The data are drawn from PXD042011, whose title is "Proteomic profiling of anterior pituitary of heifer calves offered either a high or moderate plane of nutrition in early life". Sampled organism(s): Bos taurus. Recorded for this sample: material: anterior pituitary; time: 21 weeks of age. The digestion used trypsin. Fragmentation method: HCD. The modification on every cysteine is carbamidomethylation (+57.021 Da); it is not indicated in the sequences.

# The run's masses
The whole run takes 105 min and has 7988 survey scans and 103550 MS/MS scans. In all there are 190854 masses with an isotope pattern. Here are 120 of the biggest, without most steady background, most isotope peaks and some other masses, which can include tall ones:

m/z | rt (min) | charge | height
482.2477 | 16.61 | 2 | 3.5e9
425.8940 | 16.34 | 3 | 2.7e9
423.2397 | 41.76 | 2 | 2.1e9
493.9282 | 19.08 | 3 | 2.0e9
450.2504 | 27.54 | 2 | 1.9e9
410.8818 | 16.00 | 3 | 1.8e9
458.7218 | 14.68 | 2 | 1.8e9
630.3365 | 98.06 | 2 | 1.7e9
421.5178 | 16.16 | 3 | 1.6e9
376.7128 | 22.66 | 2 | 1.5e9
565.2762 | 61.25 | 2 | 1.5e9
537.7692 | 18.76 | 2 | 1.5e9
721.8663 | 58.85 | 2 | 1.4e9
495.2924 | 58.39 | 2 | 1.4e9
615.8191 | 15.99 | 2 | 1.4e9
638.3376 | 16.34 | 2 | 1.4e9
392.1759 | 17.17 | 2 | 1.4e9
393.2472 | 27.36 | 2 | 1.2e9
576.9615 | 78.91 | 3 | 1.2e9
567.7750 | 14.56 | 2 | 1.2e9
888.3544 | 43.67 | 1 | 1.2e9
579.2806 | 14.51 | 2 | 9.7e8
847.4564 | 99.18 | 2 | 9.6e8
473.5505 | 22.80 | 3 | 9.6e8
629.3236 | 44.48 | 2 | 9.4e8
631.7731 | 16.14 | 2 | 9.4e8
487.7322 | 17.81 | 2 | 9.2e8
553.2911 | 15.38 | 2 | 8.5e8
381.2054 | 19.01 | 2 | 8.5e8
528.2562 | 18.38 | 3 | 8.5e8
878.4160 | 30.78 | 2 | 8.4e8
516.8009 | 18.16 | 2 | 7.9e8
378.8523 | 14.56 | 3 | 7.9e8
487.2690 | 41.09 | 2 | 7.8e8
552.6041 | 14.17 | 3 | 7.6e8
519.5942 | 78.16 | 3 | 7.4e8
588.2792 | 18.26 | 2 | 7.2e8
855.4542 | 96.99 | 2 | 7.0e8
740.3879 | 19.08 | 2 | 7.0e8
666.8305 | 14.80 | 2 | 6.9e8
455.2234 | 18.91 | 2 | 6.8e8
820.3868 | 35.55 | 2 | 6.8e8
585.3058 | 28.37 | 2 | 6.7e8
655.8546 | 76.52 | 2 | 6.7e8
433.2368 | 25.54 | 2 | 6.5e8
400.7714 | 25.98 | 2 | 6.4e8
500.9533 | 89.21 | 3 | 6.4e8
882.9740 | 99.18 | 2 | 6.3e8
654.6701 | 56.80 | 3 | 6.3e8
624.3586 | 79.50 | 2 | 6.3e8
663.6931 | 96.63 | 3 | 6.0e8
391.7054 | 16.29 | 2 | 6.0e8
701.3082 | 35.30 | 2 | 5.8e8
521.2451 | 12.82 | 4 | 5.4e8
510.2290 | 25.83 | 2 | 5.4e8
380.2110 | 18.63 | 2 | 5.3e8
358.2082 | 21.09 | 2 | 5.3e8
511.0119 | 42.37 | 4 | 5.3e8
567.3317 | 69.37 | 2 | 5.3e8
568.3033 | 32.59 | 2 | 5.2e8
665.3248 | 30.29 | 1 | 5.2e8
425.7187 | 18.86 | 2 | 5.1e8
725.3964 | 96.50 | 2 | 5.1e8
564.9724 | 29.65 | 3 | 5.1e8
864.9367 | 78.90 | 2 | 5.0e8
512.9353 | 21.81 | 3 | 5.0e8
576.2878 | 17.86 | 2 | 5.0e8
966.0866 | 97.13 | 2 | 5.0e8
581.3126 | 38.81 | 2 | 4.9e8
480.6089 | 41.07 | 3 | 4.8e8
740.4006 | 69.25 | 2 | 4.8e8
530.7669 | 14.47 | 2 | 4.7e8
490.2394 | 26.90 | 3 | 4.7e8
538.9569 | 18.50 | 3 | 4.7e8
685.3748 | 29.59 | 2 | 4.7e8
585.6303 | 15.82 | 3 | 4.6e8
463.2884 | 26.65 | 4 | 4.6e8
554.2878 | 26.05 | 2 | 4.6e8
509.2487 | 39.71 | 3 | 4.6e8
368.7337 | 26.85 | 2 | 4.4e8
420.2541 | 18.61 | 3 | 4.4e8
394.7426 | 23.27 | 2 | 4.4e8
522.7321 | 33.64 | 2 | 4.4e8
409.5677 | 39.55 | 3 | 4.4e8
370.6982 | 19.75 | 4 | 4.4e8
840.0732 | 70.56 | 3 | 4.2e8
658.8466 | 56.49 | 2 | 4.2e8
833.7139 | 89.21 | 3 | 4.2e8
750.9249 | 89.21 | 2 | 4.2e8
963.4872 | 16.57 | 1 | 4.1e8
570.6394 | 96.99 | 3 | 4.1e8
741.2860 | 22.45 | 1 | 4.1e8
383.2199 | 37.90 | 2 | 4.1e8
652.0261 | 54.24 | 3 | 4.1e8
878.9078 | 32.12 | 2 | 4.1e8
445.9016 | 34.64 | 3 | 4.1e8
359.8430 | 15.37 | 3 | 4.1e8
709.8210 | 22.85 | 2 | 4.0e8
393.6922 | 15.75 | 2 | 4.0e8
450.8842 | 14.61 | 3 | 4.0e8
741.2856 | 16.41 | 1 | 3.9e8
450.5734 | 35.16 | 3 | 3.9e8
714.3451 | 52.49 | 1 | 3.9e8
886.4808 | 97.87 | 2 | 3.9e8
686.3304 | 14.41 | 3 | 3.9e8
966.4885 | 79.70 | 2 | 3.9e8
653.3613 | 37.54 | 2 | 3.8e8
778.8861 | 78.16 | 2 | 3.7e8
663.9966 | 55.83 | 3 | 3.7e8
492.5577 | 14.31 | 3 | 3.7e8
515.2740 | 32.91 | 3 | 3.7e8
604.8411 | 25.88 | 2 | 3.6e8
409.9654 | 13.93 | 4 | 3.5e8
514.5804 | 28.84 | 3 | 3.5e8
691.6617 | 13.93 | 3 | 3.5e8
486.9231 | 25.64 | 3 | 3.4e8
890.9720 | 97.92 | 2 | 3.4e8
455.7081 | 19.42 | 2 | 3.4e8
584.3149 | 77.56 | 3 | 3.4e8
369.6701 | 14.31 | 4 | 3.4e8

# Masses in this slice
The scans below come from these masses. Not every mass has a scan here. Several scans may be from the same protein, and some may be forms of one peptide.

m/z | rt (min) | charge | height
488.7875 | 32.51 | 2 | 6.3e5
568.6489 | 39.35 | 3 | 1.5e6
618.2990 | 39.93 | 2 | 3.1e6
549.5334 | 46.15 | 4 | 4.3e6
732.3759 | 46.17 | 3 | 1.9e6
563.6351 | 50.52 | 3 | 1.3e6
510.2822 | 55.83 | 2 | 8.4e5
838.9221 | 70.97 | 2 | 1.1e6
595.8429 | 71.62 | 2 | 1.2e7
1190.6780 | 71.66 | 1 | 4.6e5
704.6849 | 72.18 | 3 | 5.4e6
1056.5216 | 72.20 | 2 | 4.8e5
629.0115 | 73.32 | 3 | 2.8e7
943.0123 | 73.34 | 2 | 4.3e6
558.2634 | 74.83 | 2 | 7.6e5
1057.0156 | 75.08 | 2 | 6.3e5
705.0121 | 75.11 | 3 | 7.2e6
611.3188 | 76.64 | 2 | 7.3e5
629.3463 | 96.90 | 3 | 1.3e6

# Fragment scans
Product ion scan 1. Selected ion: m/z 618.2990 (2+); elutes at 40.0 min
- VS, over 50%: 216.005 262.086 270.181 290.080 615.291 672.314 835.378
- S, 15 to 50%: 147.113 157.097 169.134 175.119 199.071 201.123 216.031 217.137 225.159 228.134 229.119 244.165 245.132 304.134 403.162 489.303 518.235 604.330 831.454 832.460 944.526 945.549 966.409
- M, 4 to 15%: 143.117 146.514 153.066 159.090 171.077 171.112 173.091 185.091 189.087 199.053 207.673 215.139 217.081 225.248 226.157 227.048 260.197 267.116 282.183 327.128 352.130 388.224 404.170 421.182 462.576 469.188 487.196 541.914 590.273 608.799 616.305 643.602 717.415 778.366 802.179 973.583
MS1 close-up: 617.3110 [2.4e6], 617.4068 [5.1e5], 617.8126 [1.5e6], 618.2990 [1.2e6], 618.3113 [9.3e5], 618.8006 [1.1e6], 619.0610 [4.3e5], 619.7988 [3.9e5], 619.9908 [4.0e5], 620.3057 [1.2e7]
Interpreted peaks:
y1 +K: 147.11
y4 +GCG: 421.18
y5 +P: 518.24
y6 +P: 615.29
y7 +G: 672.31
y8 +Y: 835.38
y9 +M: 966.41
b2 +GV: 157.10
b3 +L: 270.18
internal MYG: 352.13
internal PPGCG: 469.19
Assignment: GVLMYGPPGCGK (confidence 0.99)
Protein: 26S proteasome regulatory subunit 6B (PSMC4, Q3T030)

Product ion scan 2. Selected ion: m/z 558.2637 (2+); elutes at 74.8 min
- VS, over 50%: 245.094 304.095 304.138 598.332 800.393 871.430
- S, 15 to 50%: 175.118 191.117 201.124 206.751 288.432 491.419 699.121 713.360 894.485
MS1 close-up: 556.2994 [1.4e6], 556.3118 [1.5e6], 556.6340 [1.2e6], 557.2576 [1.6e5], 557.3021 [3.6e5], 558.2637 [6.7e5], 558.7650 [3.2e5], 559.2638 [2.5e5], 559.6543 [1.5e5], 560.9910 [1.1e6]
Interpreted peaks:
y1 +R: 175.12
y4 +FYL: 598.33
y5 +D: 713.36
y6 +S: 800.39
y7 +A: 871.43
b2 +[Acetyl]-AM: 245.09
Assignment: [Acetyl]-AMASDFYLR (confidence 0.99)
Protein: Protein mago nashi homolog 2 (MAGOHB, Q0VC92)

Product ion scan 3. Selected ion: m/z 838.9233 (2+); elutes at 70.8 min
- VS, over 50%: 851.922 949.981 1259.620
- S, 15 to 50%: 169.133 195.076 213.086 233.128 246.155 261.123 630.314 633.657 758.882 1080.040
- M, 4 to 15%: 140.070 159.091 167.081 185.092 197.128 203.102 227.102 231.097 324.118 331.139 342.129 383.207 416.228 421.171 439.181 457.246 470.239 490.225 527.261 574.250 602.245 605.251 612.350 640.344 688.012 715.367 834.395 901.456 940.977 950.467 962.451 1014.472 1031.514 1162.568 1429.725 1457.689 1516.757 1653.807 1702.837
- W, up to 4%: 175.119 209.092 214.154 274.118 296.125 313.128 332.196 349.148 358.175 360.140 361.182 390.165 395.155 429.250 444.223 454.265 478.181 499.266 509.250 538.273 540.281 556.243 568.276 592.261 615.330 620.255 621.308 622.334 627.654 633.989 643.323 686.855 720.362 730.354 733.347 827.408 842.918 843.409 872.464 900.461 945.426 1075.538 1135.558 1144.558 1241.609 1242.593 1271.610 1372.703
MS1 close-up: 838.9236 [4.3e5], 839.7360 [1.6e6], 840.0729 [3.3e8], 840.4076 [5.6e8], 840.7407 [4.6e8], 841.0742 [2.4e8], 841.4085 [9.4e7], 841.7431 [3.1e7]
Interpreted peaks:
y1 +R: 175.12
y2 +A: 246.16
y4 +SH: 470.24
b2 +ET: 231.10
b5 +FQN: 620.26
b6 +I: 733.35
y12-NH3: 1429.73
y12-NH3++: 715.37
b2-H2O: 213.09
b5-H2O: 602.25
a2: 203.10
Assignment: ETFQNIFLDVSHAR (confidence 0.90)
Protein: Glycine N-acyltransferase-like protein (GLYATL2, E1B7T8)

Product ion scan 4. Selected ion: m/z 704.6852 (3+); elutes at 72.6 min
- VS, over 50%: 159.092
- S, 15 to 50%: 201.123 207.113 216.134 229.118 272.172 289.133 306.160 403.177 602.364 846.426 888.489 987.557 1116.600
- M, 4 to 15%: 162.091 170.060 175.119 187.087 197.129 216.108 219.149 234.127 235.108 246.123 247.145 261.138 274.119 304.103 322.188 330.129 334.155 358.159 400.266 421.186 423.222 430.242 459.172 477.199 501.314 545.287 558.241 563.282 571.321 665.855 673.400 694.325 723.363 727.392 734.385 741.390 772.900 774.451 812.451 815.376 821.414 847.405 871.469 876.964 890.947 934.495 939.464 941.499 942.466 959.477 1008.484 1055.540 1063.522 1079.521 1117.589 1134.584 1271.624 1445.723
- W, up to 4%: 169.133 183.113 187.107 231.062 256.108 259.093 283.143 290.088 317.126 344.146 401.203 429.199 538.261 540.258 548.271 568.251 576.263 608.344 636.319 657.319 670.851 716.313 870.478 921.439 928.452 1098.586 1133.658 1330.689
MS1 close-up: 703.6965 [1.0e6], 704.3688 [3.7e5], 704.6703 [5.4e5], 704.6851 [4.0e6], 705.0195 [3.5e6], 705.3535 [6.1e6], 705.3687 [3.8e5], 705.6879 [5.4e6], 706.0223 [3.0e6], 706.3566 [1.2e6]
Interpreted peaks:
y1 +R: 175.12
y2 +P: 272.17
y3 +K: 400.27
y4 +T: 501.31
y5 +T: 602.36
y6 +A: 673.40
y7 +T: 774.45
y8 +N: 888.49
y9 +V: 987.56
y10 +E: 1116.60
y11++ +V: 608.34
y12 +D: 1330.69
y12++: 665.86
y13 +D: 1445.72
y13++: 723.36
y14++ +V: 772.90
y15++ +F: 846.43
y16++ +W: 939.46
b2 +FS: 235.11
b3 +W: 421.19
b4 +F: 568.25
y8-H2O: 870.48
y8-NH3: 871.47
y10-H2O: 1098.59
b3-H2O: 403.18
a2: 207.11
a4: 540.26
internal VE-CO: 201.12
internal FV-CO: 219.15
internal VE: 229.12
internal DD: 231.06
internal SW-CO: 246.12
internal FV: 247.15
internal SW-H2O: 256.11
internal SW: 274.12
internal VDD: 330.13
internal DVE: 344.15
internal VDDV: 429.20
internal DDVE: 459.17
internal FVDD: 477.20
imm. W: 159.09
Assignment: FSWFVDDVEVNTATTKPR (confidence 0.99)
Protein: Ig-like domain-containing protein (A0A3Q1M3L6)
Probable co-eluting peptide: WFNGQPIHAELSPVTDFR, charge 3, m/z 705.35; its peaks: y2 322.19, b2 334.16, y4 538.26, y6 734.39, y7 821.41, y8 934.50, y10 1134.58

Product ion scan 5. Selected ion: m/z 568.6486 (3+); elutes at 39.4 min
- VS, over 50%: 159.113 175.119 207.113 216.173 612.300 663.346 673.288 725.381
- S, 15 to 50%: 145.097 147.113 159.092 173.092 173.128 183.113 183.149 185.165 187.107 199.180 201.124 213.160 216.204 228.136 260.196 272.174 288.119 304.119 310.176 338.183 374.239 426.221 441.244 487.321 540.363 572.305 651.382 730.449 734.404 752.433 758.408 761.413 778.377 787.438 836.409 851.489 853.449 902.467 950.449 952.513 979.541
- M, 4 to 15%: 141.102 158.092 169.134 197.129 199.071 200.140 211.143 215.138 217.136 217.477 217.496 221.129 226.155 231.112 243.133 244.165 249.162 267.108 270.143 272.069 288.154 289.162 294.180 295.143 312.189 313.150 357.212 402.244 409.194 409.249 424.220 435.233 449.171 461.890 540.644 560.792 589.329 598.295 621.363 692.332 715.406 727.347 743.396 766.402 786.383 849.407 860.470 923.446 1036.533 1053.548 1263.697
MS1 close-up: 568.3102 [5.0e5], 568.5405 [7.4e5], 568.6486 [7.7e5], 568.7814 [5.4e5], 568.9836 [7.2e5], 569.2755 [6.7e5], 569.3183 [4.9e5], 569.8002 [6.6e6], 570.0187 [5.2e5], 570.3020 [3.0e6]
Interpreted peaks:
y1 +R: 175.12
y3 +NH: 426.22
y4 +W: 612.30
y5 +I: 725.38
y6 +Q: 853.45
y7 +V: 952.51
y8 +T: 1053.55
y10 +PI: 1263.70
b2 +KP: 226.16
b4 +SQ: 441.24
b4++: 221.13
b6 +PI: 651.38
b7 +T: 752.43
b8 +V: 851.49
b9 +Q: 979.54
y1-NH3: 158.09
y3-NH3: 409.19
y6-NH3: 836.41
y8-NH3: 1036.53
b4-NH3: 424.22
internal PIT-H2O: 294.18
internal PIT: 312.19
internal PSQ: 313.15
imm. W: 159.09
Assignment: KPSQPITVQIWNHR (confidence 0.99)
Protein: Calpain-5 (CAPN5, F1MQD1)

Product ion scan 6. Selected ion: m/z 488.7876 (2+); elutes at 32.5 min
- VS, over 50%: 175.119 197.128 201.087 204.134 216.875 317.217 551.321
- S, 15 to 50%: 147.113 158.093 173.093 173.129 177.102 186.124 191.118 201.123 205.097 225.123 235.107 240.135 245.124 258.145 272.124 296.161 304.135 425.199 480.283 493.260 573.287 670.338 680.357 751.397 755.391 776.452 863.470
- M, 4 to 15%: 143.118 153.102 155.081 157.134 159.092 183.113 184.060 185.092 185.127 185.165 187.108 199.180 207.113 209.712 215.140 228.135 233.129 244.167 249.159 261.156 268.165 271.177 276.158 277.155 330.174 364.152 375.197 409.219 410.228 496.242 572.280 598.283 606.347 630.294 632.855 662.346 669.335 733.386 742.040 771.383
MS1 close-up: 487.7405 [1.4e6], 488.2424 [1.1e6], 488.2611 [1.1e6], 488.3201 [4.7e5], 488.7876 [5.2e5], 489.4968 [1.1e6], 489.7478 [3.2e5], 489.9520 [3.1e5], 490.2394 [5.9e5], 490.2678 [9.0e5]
Interpreted peaks:
y1 +K: 147.11
y5: 493.26
y6 +L: 606.35
y8 +GL: 776.45
y9 +S: 863.47
b2 +LS: 201.12
b3 +G: 258.15
b2-H2O: 183.11
b3-H2O: 240.14
a2: 173.13
Assignment: LSGLLTGTSK (confidence 0.99)
Protein: La ribonucleoprotein 4B (LARP4B, A0A3Q1LR80)

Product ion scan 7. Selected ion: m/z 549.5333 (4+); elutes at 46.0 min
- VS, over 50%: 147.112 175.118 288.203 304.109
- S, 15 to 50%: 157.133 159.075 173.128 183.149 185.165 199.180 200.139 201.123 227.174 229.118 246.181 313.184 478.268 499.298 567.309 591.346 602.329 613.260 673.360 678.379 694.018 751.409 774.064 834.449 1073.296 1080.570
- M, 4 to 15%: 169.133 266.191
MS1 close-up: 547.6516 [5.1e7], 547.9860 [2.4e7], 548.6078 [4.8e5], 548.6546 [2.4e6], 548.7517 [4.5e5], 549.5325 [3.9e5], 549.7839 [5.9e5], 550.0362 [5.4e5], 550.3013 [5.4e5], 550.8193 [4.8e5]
Interpreted peaks:
y1 +K: 147.11
y2 +V: 246.18
y4 +TM: 478.27
y5 +L: 591.35
y6 +S: 678.38
b5: 499.30
b8 +PTH: 834.45
Assignment: GRVSVPTHPEDVGDASLTMVK (confidence 0.90)
Protein: Versican core protein (VCAN, P81282)

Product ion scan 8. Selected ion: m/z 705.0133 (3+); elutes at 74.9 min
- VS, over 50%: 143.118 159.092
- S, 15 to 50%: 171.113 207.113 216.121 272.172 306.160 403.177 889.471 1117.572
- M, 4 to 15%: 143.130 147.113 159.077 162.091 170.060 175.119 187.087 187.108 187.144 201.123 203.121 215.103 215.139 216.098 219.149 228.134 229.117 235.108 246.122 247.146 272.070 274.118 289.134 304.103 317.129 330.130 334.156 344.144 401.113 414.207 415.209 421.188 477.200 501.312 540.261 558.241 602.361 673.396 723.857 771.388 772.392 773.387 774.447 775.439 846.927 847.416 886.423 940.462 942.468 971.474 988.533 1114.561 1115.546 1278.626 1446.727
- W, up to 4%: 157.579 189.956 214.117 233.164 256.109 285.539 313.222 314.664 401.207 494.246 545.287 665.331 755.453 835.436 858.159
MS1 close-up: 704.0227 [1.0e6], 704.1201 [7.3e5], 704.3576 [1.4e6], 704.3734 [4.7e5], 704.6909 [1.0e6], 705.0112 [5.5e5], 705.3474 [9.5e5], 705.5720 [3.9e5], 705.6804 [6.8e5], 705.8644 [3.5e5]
Compared with scan 4, this peptide measures about 0.98 Da heavier. Shared peaks include scan 4's b2, b3, y1, y2, y4, y5, y6 and y7. Moved by the same mass, divided by the ion's charge: that scan's y8 to 889.47, y9 to 988.53, y10 to 1117.57, y13 to 1446.73, y13++ to 723.86.
Interpreted peaks:
y1 +R: 175.12
y2 +P: 272.17
y4 +TK: 501.31
y5 +T: 602.36
y6 +A: 673.40
y7 +T: 774.45
y8 +N[Deamidated]: 889.47
y9 +V: 988.53
y10 +E: 1117.57
y13 +DDV: 1446.73
y13++: 723.86
y14++ +V: 773.39
y15++ +F: 846.93
b2 +FS: 235.11
b3 +W: 421.19
b3-H2O: 403.18
a2: 207.11
internal VDD: 330.13
internal DVE: 344.14
internal FVDD: 477.20
imm. W: 159.09
Assignment: FSWFVDDVEVN[Deamidated]TATTKPR (confidence 0.99)
Protein: Ig-like domain-containing protein (A0A3Q1M3L6)

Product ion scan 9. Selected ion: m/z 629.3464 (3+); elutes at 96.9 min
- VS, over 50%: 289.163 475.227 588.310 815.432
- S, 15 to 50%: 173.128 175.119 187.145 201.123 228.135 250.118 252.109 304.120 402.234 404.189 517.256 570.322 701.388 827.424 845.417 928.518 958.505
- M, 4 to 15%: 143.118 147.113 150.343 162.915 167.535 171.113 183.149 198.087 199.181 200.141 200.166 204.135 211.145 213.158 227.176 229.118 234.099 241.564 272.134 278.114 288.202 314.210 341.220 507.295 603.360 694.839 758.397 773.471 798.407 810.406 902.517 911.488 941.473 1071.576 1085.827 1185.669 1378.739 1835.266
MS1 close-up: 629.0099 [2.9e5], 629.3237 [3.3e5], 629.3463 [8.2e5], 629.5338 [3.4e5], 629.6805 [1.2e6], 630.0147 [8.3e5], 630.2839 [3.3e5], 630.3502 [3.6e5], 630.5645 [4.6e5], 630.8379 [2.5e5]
Interpreted peaks:
y1 +R: 175.12
y2 +N: 289.16
y3 +D: 404.19
y4 +A: 475.23
y5 +L: 588.31
y6 +L: 701.39
y7 +N: 815.43
y8 +L: 928.52
b3 +GGH: 252.11
b6 +PPA: 517.26
b8 +IQ: 758.40
b9 +S: 845.42
b10 +L: 958.51
b11 +L: 1071.58
y2-NH3: 272.13
y7-NH3: 798.41
y8-NH3: 911.49
b3-H2O: 234.10
b9-H2O: 827.42
b10-NH3: 941.47
internal SL-CO: 173.13
internal LL-CO: 199.18
internal LN-CO: 200.14
internal SL: 201.12
internal LL: 227.18
internal LN: 228.14
internal SLL: 314.21
internal LLN: 341.22
internal PPAIQ: 507.30
Assignment: GGHPPAIQSLLNLLADNR (confidence 0.99)
Protein: Nuclear receptor coactivator 5 (NCOA5, A0A3Q1M1S1)

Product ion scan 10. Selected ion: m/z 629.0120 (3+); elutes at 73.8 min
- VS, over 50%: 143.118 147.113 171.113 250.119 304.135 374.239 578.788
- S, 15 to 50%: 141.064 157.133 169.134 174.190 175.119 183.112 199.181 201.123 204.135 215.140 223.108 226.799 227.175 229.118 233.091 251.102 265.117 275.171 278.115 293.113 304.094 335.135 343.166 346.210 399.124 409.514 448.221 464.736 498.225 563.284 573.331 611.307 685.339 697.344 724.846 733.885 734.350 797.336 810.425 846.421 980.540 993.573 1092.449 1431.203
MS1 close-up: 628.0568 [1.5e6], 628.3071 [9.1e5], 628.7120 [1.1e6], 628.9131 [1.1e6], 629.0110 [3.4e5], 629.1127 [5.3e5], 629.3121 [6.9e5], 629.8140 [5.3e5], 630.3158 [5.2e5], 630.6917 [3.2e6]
Interpreted peaks:
y1 +K: 147.11
y2 +G: 204.14
y3 +A: 275.17
y4 +A: 346.21
y6 +QV: 573.33
y10: 993.57
b2 +VA: 171.11
b6: 563.28
a2: 143.12
Assignment: VAFTGSTEVGHLIQVAAGK (confidence 0.90)
Protein: Aldehyde dehydrogenase, mitochondrial (ALDH2, P20000)

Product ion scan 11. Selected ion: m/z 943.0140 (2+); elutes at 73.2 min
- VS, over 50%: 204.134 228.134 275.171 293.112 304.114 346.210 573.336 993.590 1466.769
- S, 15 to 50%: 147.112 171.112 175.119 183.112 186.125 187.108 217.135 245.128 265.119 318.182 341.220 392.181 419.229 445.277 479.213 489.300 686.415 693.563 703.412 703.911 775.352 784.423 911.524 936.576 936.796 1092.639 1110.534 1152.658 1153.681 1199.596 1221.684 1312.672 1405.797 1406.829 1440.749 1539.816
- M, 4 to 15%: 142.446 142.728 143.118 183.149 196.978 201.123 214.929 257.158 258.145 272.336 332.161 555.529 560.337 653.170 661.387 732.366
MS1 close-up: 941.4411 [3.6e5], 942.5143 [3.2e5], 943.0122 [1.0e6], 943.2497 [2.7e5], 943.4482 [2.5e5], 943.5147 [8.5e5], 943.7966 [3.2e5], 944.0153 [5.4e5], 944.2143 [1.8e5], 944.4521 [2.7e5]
The same neutral mass as scan 10, in a different charge state. Shared peaks include that scan's b2, y1, y2, y3, y4, y6 and y10.
Interpreted peaks:
y1 +K: 147.11
y2 +G: 204.13
y3 +A: 275.17
y4 +A: 346.21
y5 +V: 445.28
y6 +Q: 573.34
y7 +I: 686.42
y9 +HL: 936.58
y10 +G: 993.59
y11 +V: 1092.64
y12 +E: 1221.68
y15 +GST: 1466.77
y16++ +T: 784.42
b2 +VA: 171.11
b3 +F: 318.18
b4 +T: 419.23
b12: 1199.60
b13 +I: 1312.67
b14 +Q: 1440.75
b15 +V: 1539.82
y2-H2O: 186.13
y2-NH3: 187.11
y3-H2O: 257.16
y3-NH3: 258.15
b8-H2O: 775.35
a2: 143.12
internal QV: 228.13
internal IQV: 341.22
Assignment: VAFTGSTEVGHLIQVAAGK (confidence 0.99)
Protein: Aldehyde dehydrogenase, mitochondrial (ALDH2, P20000)

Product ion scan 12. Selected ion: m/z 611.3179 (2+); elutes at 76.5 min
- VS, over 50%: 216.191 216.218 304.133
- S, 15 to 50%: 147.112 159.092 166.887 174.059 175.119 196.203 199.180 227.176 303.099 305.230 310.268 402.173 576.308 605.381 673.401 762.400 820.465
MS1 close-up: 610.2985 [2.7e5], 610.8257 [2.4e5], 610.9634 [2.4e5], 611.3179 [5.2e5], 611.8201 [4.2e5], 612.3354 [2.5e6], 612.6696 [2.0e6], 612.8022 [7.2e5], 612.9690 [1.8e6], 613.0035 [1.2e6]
Interpreted peaks:
y1 +K: 147.11
y5: 673.40
y6 +F: 820.47
b1 +[Acetyl]-M: 174.06
b2 +E: 303.10
b3 +V: 402.17
Assignment: [Acetyl]-MEVFQELRK (confidence 0.99)
Protein: Chromosome alignment-maintaining phosphoprotein 1 (CHAMP1, A0AAA9T9D3)

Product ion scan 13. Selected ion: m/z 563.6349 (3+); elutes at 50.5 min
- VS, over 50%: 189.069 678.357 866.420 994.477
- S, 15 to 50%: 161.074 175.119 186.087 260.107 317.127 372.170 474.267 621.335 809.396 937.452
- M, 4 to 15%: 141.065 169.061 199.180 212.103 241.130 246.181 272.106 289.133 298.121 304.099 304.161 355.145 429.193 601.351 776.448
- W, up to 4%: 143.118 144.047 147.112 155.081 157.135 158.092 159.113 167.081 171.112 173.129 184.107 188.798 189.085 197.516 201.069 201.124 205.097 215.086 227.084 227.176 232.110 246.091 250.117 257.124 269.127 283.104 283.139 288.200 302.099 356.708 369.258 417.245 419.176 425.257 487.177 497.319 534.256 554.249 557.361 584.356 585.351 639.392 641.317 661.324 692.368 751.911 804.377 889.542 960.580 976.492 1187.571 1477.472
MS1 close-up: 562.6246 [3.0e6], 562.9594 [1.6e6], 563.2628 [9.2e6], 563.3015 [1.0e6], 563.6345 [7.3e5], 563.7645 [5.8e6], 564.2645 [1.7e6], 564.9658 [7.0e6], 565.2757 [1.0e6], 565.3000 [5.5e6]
Interpreted peaks:
y1 +R: 175.12
y2 +L: 288.20
y3 +H: 425.26
y5 +TL: 639.39
y6 +H: 776.45
y7 +L: 889.54
y8 +A: 960.58
y10++ +LQ: 601.35
y13++ +ADD: 751.91
b2 +AN: 186.09
b3 +A: 257.12
b5 +DD: 487.18
b2-NH3: 169.06
a2: 158.09
Assignment: ANADDLQALHTLHLR with an M+1 precursor (confidence 0.90)
Protein: Calpain-5 (CAPN5, F1MQD1)

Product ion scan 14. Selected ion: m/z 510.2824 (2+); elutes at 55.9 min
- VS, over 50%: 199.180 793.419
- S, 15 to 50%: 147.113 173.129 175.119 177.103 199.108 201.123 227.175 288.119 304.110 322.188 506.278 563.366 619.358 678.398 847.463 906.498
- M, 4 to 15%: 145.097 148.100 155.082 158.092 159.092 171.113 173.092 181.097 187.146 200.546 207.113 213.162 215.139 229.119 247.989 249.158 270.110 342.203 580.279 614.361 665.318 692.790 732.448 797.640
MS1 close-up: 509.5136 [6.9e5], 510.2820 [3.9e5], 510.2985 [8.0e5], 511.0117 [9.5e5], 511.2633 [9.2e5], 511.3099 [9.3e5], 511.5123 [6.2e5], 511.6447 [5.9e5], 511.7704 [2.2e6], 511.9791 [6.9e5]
Interpreted peaks:
y1 +R: 175.12
y4 +TVM: 506.28
y5 +L: 619.36
y6 +L: 732.45
y7 +D: 847.46
b2 +AT: 173.09
b3 +D: 288.12
y1-NH3: 158.09
b2-H2O: 155.08
b3-H2O: 270.11
a2: 145.10
internal DLL: 342.20
Assignment: ATDLLTVMR (confidence 0.99)
Protein: Calmodulin-like protein 4 (CALML4, Q3T0E8)

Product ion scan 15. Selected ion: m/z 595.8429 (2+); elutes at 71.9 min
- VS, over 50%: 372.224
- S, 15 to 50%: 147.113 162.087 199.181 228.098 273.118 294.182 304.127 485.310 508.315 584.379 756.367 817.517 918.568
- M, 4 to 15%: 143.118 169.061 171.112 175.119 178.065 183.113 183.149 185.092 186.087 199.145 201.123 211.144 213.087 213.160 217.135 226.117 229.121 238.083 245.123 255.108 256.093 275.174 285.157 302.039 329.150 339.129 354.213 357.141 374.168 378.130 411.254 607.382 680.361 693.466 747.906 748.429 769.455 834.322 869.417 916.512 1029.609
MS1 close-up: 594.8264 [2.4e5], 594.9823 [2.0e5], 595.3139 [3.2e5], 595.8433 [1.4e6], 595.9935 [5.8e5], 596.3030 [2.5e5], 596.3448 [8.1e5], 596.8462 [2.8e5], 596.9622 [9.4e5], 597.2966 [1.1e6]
Interpreted peaks:
y1 +K: 147.11
y2 +Q: 275.17
y3 +P: 372.22
b2 +LV: 213.16
b9: 916.51
y3-H2O: 354.21
Assignment: LVPVPSPEPQK (confidence 0.90)
Protein: Chromosome alignment-maintaining phosphoprotein 1 (CHAMP1, A0AAA9T9D3)

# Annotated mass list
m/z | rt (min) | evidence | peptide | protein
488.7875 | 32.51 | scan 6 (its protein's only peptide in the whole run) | LSGLLTGTSK | LARP4B (rests on one peptide)
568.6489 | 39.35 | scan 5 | KPSQPITVQIWNHR | CAPN5
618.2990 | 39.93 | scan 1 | GVLMYGPPGCGK | PSMC4
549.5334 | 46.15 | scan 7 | GRVSVPTHPEDVGDASLTMVK | VCAN
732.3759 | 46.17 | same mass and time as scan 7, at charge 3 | GRVSVPTHPEDVGDASLTMVK | VCAN
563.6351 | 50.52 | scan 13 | ANADDLQALHTLHLR with an M+1 precursor | CAPN5
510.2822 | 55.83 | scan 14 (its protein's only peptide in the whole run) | ATDLLTVMR | CALML4 (rests on one peptide)
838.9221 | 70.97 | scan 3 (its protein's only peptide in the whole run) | ETFQNIFLDVSHAR | GLYATL2 (rests on one peptide)
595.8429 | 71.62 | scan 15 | LVPVPSPEPQK | CHAMP1
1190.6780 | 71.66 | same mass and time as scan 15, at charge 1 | LVPVPSPEPQK | CHAMP1
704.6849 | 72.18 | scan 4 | FSWFVDDVEVNTATTKPR | Ig-like domain-containing protein (A0A3Q1M3L6)
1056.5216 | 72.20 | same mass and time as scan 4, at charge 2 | FSWFVDDVEVNTATTKPR | Ig-like domain-containing protein (A0A3Q1M3L6)
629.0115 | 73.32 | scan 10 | VAFTGSTEVGHLIQVAAGK | ALDH2
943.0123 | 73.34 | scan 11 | VAFTGSTEVGHLIQVAAGK | ALDH2
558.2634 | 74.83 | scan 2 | [Acetyl]-AMASDFYLR | MAGOHB
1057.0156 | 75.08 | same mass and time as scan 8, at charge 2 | FSWFVDDVEVN[Deamidated]TATTKPR | Ig-like domain-containing protein (A0A3Q1M3L6)
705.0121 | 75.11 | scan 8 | FSWFVDDVEVN[Deamidated]TATTKPR | Ig-like domain-containing protein (A0A3Q1M3L6)
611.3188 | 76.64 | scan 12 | [Acetyl]-MEVFQELRK | CHAMP1
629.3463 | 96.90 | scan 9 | GGHPPAIQSLLNLLADNR | NCOA5

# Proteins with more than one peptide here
- Scans 5 and 13: 2 peptides of Calpain-5 (CAPN5, F1MQD1). These scans cover residues 572-585 and 599-613 of its 640 residues.
- Scans 12 and 15: 2 peptides of Chromosome alignment-maintaining phosphoprotein 1 (CHAMP1, A0AAA9T9D3). These scans cover residues 97-105 and 298-308 of its 900 residues.